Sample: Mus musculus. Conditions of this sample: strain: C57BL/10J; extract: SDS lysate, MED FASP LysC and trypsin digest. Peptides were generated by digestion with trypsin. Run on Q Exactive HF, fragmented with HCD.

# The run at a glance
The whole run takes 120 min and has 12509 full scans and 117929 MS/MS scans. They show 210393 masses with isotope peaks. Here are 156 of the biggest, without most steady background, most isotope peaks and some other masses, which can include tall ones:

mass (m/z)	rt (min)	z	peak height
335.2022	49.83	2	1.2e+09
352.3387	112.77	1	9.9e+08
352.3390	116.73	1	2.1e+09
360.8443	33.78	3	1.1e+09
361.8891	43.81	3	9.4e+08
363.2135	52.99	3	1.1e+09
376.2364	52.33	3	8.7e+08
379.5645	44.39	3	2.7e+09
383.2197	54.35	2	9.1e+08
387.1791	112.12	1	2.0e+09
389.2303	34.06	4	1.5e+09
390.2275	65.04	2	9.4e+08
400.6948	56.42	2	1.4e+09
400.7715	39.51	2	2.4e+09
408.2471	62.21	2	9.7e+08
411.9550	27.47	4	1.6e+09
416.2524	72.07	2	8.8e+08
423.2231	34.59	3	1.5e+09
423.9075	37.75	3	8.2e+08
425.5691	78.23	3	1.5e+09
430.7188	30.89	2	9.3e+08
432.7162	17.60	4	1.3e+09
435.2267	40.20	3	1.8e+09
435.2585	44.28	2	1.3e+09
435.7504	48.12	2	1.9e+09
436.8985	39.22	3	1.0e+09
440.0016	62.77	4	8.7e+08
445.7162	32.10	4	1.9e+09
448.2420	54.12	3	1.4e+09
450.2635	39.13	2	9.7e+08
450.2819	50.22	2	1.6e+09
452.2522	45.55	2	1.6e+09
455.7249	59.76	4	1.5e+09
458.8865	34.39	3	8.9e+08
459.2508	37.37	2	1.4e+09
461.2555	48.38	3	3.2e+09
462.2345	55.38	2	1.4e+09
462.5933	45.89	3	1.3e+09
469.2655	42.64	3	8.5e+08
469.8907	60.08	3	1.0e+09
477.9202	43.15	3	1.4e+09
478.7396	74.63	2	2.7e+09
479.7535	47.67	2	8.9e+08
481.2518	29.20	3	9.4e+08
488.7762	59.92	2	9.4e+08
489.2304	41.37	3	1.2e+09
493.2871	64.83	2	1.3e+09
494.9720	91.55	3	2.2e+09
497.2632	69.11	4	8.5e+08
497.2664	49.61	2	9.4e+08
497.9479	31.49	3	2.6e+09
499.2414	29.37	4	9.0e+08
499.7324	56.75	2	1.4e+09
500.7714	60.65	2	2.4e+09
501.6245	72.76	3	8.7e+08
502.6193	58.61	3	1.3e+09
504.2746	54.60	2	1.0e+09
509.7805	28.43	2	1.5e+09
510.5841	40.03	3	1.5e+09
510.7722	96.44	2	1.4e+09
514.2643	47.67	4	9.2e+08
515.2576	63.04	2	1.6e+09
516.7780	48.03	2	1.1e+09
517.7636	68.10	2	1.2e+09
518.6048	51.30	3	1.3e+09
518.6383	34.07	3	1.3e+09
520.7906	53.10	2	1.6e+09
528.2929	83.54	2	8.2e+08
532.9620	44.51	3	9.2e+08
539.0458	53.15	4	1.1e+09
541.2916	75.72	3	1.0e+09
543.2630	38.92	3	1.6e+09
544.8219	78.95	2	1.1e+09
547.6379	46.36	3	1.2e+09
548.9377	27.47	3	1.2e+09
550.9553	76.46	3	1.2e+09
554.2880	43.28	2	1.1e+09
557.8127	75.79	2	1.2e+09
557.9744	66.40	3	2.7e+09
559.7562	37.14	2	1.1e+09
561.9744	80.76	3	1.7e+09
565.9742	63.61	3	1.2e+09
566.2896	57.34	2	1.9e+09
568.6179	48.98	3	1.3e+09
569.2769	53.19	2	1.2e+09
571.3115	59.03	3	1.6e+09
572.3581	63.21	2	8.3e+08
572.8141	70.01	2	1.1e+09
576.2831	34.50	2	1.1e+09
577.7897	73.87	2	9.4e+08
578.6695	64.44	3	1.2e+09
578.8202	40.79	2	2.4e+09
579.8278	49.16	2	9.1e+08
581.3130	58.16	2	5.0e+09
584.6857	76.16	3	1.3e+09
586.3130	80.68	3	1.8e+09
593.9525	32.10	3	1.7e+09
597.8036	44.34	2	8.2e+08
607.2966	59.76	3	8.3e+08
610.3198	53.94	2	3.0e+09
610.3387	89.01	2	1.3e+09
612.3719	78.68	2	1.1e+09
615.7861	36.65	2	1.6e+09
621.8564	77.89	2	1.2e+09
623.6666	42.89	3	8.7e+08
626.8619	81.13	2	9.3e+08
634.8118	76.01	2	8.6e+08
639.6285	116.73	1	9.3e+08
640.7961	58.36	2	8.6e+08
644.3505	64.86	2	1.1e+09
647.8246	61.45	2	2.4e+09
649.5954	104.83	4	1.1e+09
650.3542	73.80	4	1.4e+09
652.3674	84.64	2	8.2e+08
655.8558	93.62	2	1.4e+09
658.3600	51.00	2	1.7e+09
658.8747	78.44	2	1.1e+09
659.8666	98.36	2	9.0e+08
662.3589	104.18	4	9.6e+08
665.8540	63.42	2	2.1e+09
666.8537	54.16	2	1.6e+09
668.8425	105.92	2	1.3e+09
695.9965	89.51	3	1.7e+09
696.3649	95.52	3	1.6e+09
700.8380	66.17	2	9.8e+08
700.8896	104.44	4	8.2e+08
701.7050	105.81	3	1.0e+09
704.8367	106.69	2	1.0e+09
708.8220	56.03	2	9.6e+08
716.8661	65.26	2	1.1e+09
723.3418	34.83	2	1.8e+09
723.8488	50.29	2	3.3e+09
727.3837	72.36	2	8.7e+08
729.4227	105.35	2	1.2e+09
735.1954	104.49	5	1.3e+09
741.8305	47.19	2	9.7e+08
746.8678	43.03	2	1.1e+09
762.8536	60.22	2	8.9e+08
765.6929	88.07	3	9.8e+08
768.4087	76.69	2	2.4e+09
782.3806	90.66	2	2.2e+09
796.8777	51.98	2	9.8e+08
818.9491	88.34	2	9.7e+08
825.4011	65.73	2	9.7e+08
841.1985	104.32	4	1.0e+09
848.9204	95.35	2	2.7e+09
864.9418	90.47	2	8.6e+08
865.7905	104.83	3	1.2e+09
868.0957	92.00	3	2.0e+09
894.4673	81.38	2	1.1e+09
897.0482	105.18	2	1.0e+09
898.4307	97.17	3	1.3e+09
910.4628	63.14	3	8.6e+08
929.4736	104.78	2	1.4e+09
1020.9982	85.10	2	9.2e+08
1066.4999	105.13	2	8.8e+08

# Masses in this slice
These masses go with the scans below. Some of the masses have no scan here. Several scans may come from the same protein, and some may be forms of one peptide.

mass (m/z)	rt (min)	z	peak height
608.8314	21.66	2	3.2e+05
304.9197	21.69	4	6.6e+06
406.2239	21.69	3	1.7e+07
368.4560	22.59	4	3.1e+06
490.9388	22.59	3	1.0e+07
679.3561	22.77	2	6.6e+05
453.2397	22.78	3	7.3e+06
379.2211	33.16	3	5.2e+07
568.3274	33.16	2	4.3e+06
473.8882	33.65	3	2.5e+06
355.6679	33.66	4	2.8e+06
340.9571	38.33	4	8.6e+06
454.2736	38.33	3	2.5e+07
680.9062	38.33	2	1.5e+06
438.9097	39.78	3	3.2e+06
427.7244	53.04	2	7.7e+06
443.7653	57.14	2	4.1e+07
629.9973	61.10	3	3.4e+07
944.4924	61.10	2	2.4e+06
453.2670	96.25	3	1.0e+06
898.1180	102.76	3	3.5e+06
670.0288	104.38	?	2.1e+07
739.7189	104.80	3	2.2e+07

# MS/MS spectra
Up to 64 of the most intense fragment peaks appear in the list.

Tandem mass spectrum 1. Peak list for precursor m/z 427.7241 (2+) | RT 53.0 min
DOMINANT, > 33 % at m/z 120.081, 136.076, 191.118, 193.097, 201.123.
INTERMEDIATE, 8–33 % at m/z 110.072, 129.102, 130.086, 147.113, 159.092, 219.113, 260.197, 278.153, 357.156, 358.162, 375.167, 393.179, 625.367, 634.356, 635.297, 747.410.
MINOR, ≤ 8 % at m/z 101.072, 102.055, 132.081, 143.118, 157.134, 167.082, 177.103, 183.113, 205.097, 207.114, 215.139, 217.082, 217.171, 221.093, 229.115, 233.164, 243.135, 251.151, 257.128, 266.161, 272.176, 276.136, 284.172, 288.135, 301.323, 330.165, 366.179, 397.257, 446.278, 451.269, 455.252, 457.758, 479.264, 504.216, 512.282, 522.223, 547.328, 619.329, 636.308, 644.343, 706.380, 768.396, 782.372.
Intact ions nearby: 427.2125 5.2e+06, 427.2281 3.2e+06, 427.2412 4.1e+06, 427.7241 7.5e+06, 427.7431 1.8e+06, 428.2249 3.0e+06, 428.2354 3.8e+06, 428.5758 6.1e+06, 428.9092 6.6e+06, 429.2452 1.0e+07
Fragment matches:
- y1 +K, 147.113
- y2 +L, 260.197
- y3 +W, 446.278
- y4 +T, 547.328
- y5 +S, 634.356
- b2 +GY, 221.093
- y1-H2O, 129.102
- y1-NH3, 130.086
- a2, 193.097
- internal STW-H2O, 357.156
- internal STW, 375.167
- imm. Y, 136.076
- imm. W, 159.092
Candidate: GYSTWLK
Match probability: 75%
Protein: Radixin (Rdx, P26043), if the peptide is right

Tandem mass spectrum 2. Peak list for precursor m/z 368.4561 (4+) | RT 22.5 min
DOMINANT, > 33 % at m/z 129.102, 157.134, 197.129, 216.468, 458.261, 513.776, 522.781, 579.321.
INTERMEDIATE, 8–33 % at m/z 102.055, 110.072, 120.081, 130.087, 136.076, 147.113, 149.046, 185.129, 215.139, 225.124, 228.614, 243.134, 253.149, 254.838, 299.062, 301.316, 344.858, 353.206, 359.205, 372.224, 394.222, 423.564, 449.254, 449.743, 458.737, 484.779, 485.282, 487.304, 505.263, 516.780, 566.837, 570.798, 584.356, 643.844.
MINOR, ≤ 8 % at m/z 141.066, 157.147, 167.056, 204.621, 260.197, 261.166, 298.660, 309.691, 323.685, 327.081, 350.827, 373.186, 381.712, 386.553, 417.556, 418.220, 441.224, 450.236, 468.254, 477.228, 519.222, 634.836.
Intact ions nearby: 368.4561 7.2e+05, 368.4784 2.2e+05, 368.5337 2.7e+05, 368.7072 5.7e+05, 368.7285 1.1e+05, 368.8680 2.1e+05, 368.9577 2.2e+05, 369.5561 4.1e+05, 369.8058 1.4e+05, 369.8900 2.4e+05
Fragment matches:
- y1 +K, 147.113
- y7(2+), 458.261
- y8(2+) +E, 522.781
- y9(2+) +L, 579.321
- y9(3+), 386.553
- y10(2+) +E, 643.844
- b2 +AL, 185.129
- y1-H2O, 129.102
- y1-NH3, 130.087
- y4-NH3, 485.282
- y7-H2O(2+), 449.254
- y7-NH3(2+), 449.743
- y8-H2O(2+), 513.776
- y10-H2O(2+), 634.836
- a2, 157.134
- imm. E, 102.055
Candidate: ALELEQERQRAK
Match probability: 90%
Protein: Radixin (Rdx, P26043)

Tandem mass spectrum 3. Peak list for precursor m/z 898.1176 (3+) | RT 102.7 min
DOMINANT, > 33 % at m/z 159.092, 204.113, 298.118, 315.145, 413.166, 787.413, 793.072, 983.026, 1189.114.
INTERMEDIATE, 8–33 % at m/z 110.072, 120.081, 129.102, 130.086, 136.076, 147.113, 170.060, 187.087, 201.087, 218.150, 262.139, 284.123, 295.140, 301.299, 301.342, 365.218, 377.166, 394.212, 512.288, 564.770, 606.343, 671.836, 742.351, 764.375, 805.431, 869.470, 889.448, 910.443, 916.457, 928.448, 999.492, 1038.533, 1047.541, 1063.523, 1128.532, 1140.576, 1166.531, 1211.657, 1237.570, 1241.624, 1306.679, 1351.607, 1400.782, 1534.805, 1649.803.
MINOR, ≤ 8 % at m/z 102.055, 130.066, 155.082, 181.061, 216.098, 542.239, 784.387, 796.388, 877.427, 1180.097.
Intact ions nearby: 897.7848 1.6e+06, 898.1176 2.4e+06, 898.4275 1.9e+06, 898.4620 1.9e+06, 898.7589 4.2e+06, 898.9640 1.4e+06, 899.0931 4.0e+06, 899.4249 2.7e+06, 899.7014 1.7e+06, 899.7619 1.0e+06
Fragment matches:
- y1 +K, 147.113
- y2 +A, 218.150
- y3 +F, 365.218
- y4 +F, 512.288
- y10(2+), 606.343
- y18(2+), 983.026
- y19(2+) +E, 1047.541
- y21(2+) +GE, 1140.576
- y22(2+) +P, 1189.114
- y22(3+), 793.072
- b2 +WQ, 315.145
- b12, 1237.570
- y1-H2O, 129.102
- y1-NH3, 130.086
- y19-H2O(2+), 1038.533
- y22-H2O(2+), 1180.097
- b2-NH3, 298.118
- b17-NH3(2+), 910.443
- internal PG, 155.082
- internal AGS, 216.098
- internal PGE, 284.123
- internal PGEE, 413.166
- imm. E, 102.055
- imm. F, 120.081
- imm. W, 159.092
Candidate: WQPGEEPAGSVVQDSRLETIFFAK with an M+1 precursor
Match probability: 90%
Protein: Ubiquitin carboxyl-terminal hydrolase isozyme L5 (Uchl5, Q9WUP7)

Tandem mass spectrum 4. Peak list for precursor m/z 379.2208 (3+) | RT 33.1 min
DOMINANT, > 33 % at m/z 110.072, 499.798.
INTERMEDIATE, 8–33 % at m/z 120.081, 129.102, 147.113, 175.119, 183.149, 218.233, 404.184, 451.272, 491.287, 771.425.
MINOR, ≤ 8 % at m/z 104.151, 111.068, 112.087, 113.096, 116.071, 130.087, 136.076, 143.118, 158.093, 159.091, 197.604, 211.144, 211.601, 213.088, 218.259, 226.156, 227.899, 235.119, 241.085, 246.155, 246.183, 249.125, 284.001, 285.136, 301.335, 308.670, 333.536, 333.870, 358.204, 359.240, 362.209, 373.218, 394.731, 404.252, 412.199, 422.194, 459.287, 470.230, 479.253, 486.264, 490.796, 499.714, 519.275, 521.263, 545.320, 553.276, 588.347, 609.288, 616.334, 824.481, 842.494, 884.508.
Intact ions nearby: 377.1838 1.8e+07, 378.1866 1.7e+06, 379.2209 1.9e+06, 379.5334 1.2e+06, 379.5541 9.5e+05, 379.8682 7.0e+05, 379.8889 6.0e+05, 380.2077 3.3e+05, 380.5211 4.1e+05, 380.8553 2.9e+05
Fragment matches:
- y1 +R, 175.119
- y2 +A, 246.155
- y3 +I, 359.240
- y4 +W, 545.320
- y6(2+) +SR, 394.731
- y7(2+) +I, 451.272
- y8(2+) +P, 499.798
- y8(3+), 333.536
- b2 +HP, 235.119
- y1-NH3, 158.093
- y6-NH3, 771.425
- y7-NH3, 884.508
- y8-H2O(2+), 490.796
- y8-NH3(2+), 491.287
- prec-H2O(3+), 373.218
- internal PI-CO, 183.149
- internal PI, 211.144
- imm. H, 110.072
- imm. R-NH3, 112.087
- imm. W, 159.091
- y8(3+) iso1, 333.870
Candidate: HPISRWIAR
Match probability: 99%
Protein: NADH dehydrogenase [ubiquinone] 1 beta subcomplex subunit 5, mitochondrial (Ndufb5, Q9CQH3)

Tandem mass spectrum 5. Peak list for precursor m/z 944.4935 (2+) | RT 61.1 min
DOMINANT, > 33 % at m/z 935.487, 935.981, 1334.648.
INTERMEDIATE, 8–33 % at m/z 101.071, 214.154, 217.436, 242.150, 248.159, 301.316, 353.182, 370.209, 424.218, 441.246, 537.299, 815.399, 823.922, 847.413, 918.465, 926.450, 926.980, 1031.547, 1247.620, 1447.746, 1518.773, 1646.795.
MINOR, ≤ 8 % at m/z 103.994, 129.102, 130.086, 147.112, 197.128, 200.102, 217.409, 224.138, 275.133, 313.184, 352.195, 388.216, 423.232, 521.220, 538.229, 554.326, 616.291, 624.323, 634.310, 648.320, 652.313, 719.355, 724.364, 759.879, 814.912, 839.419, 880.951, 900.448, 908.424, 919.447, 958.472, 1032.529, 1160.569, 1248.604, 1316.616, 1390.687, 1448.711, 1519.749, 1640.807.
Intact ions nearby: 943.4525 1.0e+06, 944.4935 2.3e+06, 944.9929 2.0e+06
Fragment matches:
- y1 +K, 147.112
- y2 +T, 248.159
- y5 +RDE, 648.320
- y6 +A, 719.355
- y7 +Q, 847.413
- y8 +A, 918.465
- y9 +L, 1031.547
- y10 +E, 1160.569
- y11 +S, 1247.620
- y11(2+), 624.323
- y12 +S, 1334.648
- y13 +L, 1447.746
- y13(2+), 724.364
- y14 +A, 1518.773
- y14(2+), 759.879
- y15(2+) +Q, 823.922
- b2 +QL, 242.150
- b3 +Q, 370.209
- b4 +A, 441.246
- b5 +L, 554.326
- b15, 1640.807
- y1-H2O, 129.102
- y1-NH3, 130.086
- y8-H2O, 900.448
- y15-H2O(2+), 814.912
- y15-NH3(2+), 815.399
- b2-H2O, 224.138
- b3-H2O, 352.195
- b3-NH3, 353.182
- b4-H2O, 423.232
- b4-NH3, 424.218
- b5-NH3, 537.299
- b8-H2O, 839.419
- a1, 101.071
- a2, 214.154
- prec-H2O(2+), 935.487
- prec-NH3(2+), 935.981
- internal QA, 200.102
- internal LQA, 313.184
Candidate: QLQALSSELAQARDETK
Match probability: 99%
Protein: Radixin (Rdx, P26043)

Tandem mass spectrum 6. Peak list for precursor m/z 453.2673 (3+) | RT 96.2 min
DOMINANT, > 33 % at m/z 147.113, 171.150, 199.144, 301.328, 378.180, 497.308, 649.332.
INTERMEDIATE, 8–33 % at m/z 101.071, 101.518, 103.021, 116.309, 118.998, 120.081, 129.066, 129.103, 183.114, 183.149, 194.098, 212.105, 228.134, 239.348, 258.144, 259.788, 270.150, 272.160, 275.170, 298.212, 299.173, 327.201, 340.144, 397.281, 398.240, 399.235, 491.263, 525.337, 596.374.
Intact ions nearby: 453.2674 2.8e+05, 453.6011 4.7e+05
Fragment matches:
- y1 +K, 147.113
- y2 +Q, 275.170
- y3 +C, 378.180
- y4 +L, 491.263
- y6 +SA, 649.332
- b2 +VV, 199.144
- b3 +V, 298.212
- b4 +V, 397.281
- b5 +Q, 525.337
- b6 +A, 596.374
- y1-H2O, 129.103
- y2-NH3, 258.144
- a2, 171.150
- internal VQ, 228.134
- internal AIS, 272.160
- internal VQA, 299.173
- internal VVQ, 327.201
- internal VVQA, 398.240
- imm. Q, 101.071
Candidate: VVVVQAISALCQK
Match probability: 99%
Protein: Coatomer subunit gamma-1 (Copg1, Q9QZE5)

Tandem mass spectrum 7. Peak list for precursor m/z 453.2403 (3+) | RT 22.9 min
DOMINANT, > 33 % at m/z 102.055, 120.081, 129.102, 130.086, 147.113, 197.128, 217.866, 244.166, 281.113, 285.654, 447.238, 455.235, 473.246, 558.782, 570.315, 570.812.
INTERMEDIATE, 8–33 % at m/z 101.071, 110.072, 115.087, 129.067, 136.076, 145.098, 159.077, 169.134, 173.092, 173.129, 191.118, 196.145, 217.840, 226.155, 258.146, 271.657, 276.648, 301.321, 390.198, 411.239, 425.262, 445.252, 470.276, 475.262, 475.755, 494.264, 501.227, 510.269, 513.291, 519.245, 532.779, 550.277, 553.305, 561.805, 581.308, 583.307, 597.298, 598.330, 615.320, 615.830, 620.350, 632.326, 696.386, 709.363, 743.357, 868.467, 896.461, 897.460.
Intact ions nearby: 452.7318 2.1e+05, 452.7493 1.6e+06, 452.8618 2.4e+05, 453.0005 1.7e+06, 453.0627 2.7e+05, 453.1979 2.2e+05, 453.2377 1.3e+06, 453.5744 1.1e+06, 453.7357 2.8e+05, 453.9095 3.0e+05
Fragment matches:
- y1 +K, 147.113
- y3 +NE, 390.198
- y4 +E, 519.245
- y5 +L, 632.326
- y8(2+) +RAQ, 494.264
- y9(2+) +E, 558.782
- y10(2+) +L, 615.320
- b5, 598.330
- y1-H2O, 129.102
- y1-NH3, 130.086
- y2-H2O, 258.146
- y4-H2O, 501.227
- y6-NH3, 743.357
- y9-NH3(2+), 550.277
- b4-NH3, 510.269
- b5-NH3, 581.308
- b6-NH3, 709.363
- b7-H2O(2+), 411.239
- b8-H2O(2+), 475.755
- b9-H2O(2+), 532.779
- b10-H2O(2+), 597.298
- a1, 101.071
- prec-H2O(3+), 447.238
- imm. E, 102.055
Candidate: QLERAQLENEK
Match probability: 99%
Protein: Radixin (Rdx, P26043)

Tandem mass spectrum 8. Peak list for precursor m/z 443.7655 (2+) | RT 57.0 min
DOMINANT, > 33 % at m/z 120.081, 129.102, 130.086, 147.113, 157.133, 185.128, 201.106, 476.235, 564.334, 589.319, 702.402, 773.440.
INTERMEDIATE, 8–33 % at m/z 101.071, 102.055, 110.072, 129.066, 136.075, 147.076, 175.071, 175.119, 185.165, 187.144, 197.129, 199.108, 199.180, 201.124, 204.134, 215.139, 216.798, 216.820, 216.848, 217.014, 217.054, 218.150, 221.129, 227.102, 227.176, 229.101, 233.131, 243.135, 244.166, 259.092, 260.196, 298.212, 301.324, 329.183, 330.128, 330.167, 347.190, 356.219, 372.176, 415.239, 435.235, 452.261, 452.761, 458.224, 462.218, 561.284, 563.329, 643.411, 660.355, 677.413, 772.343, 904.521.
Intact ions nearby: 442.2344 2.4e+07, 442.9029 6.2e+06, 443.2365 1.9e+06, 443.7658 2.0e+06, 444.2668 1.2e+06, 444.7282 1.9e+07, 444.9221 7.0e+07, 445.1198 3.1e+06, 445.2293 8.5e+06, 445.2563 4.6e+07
Fragment matches:
- y1 +K, 147.113
- y2 +A, 218.150
- y3 +E, 347.190
- y4 +E, 476.235
- y5 +L, 589.319
- y6 +L, 702.402
- y7 +A, 773.440
- b2 +IA, 185.128
- b3 +L, 298.212
- y1-H2O, 129.102
- y1-NH3, 130.086
- y2-NH3, 201.124
- y3-H2O, 329.183
- y3-NH3, 330.167
- y4-H2O, 458.224
- a2, 157.133
- internal LL-CO, 199.180
- internal LE-CO, 215.139
- internal LL, 227.176
- internal LE, 243.135
- internal EE, 259.092
- internal EEA, 330.128
- internal LLE, 356.219
- internal LEE, 372.176
- imm. E, 102.055
Candidate: IALLEEAK
Match probability: 98%
Protein: Radixin (Rdx, P26043) (or a close relative)

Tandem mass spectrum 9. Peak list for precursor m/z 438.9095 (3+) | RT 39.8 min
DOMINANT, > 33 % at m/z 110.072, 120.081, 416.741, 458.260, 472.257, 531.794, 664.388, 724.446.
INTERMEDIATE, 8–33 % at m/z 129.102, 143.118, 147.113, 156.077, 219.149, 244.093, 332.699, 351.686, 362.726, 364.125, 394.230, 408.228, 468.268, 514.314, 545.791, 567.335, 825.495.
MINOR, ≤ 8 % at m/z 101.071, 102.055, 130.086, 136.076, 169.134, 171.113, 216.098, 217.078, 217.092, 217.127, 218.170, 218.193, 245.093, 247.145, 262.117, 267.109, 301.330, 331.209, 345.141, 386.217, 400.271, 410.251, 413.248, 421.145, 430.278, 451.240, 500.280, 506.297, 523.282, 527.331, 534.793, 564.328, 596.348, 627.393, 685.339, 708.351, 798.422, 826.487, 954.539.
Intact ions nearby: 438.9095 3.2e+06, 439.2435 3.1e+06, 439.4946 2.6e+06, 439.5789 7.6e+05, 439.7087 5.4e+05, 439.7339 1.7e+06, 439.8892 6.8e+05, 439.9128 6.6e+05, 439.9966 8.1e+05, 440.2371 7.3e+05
Fragment matches:
- y1 +K, 147.113
- y3 +PR, 400.271
- y4 +N, 514.314
- y5 +I, 627.393
- y6 +P, 724.446
- y6(2+), 362.726
- y7 +T, 825.495
- y7(2+), 413.248
- y8 +E, 954.539
- y9(2+) +N, 534.793
- b2 +VF, 247.145
- y1-H2O, 129.102
- y1-NH3, 130.086
- a2, 219.149
- internal NET, 345.141
- imm. E, 102.055
- imm. F, 120.081
Candidate: VFNETPINPRK
Match probability: 99%
Protein: Coatomer subunit gamma-1 (Copg1, Q9QZE5)

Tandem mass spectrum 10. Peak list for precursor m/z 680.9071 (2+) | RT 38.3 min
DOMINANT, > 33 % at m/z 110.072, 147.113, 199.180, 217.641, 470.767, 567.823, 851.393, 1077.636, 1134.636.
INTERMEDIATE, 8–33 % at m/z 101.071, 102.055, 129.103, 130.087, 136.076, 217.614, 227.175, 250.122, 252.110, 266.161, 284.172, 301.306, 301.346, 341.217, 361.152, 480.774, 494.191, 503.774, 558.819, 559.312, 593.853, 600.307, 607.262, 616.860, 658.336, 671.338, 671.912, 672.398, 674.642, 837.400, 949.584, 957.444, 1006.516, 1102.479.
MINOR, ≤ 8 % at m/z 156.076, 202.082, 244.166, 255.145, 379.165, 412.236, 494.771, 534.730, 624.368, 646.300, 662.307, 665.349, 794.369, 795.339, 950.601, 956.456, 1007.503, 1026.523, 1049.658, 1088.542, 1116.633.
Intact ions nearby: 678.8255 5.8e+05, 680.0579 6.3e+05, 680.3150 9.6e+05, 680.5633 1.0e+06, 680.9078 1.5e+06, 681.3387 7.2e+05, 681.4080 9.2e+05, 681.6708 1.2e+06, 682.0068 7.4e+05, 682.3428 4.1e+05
Fragment matches:
- y1 +K, 147.113
- y2 +H, 284.172
- y3 +Q, 412.236
- y9, 1134.636
- y9(2+), 567.823
- y10(2+) +L, 624.368
- b2 +LL, 227.175
- b8, 949.584
- b9 +Q, 1077.636
- y1-H2O, 129.103
- y1-NH3, 130.087
- y2-H2O, 266.161
- y9-H2O, 1116.633
- y9-H2O(2+), 558.819
- y9-NH3(2+), 559.312
- a2, 199.180
- prec-NH3(2+), 672.398
- imm. Q, 101.071
- imm. E, 102.055
- imm. H, 110.072
Candidate: LLPQRVLEQHK
Match probability: 99%
Protein: Radixin (Rdx, P26043) (or a close relative)

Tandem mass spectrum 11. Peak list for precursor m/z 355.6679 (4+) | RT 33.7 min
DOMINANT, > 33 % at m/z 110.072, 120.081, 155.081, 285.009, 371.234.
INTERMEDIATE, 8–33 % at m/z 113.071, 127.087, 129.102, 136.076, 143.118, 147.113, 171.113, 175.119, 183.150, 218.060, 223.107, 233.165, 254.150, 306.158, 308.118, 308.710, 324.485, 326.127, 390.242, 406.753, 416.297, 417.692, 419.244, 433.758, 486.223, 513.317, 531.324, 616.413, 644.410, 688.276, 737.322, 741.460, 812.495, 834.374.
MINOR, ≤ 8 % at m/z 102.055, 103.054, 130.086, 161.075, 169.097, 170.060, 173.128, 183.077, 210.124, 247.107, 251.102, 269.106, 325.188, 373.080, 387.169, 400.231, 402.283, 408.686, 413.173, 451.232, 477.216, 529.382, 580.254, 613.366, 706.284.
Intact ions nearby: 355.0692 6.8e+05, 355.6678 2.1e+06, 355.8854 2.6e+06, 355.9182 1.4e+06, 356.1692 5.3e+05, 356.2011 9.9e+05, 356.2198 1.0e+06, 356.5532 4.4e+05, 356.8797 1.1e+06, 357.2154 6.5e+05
Fragment matches:
- y1 +K, 147.113
- y4(3+) +RSD, 169.097
- y6 +CE, 737.322
- y7 +P, 834.374
- y7(2+), 417.692
- y8(2+) +H, 486.223
- y8(3+), 324.485
- y10(2+) +GM, 580.254
- y10(3+), 387.169
- y1-H2O, 129.102
- y1-NH3, 130.086
- y7-H2O(2+), 408.686
- y8-H2O(2+), 477.216
- a2, 233.165
- internal GMH, 326.127
- internal PCERSD, 688.276
- imm. E, 102.055
- imm. H, 110.072
- imm. F, 120.081
Candidate: FLGMHPCERSDK
Match probability: 99%
Protein: Coatomer subunit gamma-1 (Copg1, Q9QZE5)

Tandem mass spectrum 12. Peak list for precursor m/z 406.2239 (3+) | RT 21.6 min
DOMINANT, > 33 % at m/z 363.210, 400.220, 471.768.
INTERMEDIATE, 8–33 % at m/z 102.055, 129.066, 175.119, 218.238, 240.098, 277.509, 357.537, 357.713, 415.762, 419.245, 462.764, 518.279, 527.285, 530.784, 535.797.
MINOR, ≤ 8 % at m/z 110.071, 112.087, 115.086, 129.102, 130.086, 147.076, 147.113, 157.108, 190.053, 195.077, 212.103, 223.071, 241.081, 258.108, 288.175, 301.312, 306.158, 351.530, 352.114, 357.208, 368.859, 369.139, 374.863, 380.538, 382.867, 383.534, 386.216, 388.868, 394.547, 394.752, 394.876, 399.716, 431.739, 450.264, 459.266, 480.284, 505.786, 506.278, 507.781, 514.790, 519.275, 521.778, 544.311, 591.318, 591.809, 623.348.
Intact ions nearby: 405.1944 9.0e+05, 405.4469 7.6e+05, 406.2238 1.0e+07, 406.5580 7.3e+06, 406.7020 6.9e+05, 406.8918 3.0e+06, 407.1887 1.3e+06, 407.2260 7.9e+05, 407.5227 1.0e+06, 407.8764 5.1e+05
Fragment matches:
- y1 +R, 175.119
- y2 +M, 306.158
- y3 +L, 419.245
- y4(2+) +R, 288.175
- y6(2+) +VR, 415.762
- y6(3+), 277.509
- y7(2+) +E, 480.284
- y8(2+) +Q, 544.311
- y8(3+), 363.210
- b2 +EQ, 258.108
- b6(2+), 399.716
- b8(2+) +LM, 521.778
- y1-H2O, 157.108
- y5-NH3(2+), 357.713
- y7-NH3(2+), 471.768
- y8-NH3(2+), 535.797
- b2-H2O, 240.098
- b2-NH3, 241.081
- b3-H2O, 369.139
- a1, 102.055
- prec-H2O(3+), 400.220
- imm. R-NH3, 112.087
Candidate: EQEVRRLMR
Match probability: 99%
Protein: NADH dehydrogenase [ubiquinone] 1 beta subcomplex subunit 5, mitochondrial (Ndufb5, Q9CQH3)

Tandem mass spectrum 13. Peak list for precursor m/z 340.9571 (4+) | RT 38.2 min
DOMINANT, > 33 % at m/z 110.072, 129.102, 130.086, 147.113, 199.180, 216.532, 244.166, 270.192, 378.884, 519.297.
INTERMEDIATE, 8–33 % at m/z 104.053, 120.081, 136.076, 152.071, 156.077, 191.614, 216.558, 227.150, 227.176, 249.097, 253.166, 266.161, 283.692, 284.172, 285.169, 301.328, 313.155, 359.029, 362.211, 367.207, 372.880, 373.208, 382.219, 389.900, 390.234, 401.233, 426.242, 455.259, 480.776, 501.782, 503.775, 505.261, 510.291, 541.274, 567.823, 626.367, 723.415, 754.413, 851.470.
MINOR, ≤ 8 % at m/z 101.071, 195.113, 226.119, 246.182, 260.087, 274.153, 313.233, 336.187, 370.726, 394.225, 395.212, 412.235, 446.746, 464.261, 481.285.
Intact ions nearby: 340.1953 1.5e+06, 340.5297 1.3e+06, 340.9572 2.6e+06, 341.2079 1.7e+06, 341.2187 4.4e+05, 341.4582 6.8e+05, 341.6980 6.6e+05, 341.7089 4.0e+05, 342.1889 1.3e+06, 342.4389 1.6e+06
Same neutral mass as scan 10, at another charge and at about the same time. Recurring here: that scan's b2, y1, y2, y3 and y9(2+).
Fragment matches:
- y1 +K, 147.113
- y2 +H, 284.172
- y3 +Q, 412.235
- y4 +E, 541.274
- y8(2+), 519.297
- y9(2+) +P, 567.823
- y9(3+), 378.884
- b2 +LL, 227.176
- y1-H2O, 129.102
- y1-NH3, 130.086
- y2-H2O, 266.161
- y8-H2O(2+), 510.291
- a2, 199.180
- internal PQR, 382.219
- internal PQRVLE, 723.415
- imm. Q, 101.071
- imm. H, 110.072
Candidate: LLPQRVLEQHK
Match probability: 99%
Protein: Radixin (Rdx, P26043) (or a close relative)

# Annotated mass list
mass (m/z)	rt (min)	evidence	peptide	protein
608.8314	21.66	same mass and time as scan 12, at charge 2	EQEVRRLMR	Ndufb5
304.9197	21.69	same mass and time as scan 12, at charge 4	EQEVRRLMR	Ndufb5
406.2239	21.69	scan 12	EQEVRRLMR	Ndufb5
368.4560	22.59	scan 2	ALELEQERQRAK	Rdx
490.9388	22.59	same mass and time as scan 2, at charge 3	ALELEQERQRAK	Rdx
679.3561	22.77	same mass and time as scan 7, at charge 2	QLERAQLENEK	Rdx
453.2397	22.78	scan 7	QLERAQLENEK	Rdx
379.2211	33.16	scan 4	HPISRWIAR	Ndufb5
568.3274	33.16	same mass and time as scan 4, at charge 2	HPISRWIAR	Ndufb5
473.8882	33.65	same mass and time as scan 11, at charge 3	FLGMHPCERSDK	Copg1
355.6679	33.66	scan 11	FLGMHPCERSDK	Copg1
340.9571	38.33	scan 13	LLPQRVLEQHK	Rdx (or a close relative)
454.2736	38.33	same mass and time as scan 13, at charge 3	LLPQRVLEQHK	Rdx (or a close relative)
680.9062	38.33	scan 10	LLPQRVLEQHK	Rdx (or a close relative)
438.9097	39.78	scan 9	VFNETPINPRK	Copg1
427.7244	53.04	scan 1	GYSTWLK (uncertain)	Rdx, if the peptide is right
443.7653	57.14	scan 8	IALLEEAK	Rdx (or a close relative)
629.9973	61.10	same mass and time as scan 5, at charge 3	QLQALSSELAQARDETK	Rdx
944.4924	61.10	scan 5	QLQALSSELAQARDETK	Rdx
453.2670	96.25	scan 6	VVVVQAISALCQK	Copg1
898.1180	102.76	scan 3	WQPGEEPAGSVVQDSRLETIFFAK with an M+1 precursor	Uchl5
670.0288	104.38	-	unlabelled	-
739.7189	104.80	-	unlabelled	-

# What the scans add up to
- Scans 2, 5, 7, 8, 10 and 13: 5 peptides of Radixin (Rdx, P26043). These scans cover residues 152-162, 317-327, 372-383, 428-435 and 527-543 of its 583 residues. 2 of the peptides could also come from a close relative. Scan 1 may belong here too.
- Scans 4 and 12: 2 peptides of NADH dehydrogenase [ubiquinone] 1 beta subcomplex subunit 5, mitochondrial (Ndufb5, Q9CQH3). These scans cover residues 115-123 and 153-161 of its 189 residues.
- Scans 6, 9 and 11: 3 peptides of Coatomer subunit gamma-1 (Copg1, Q9QZE5). These scans cover residues 33-43, 377-389 and 807-818 of its 874 residues.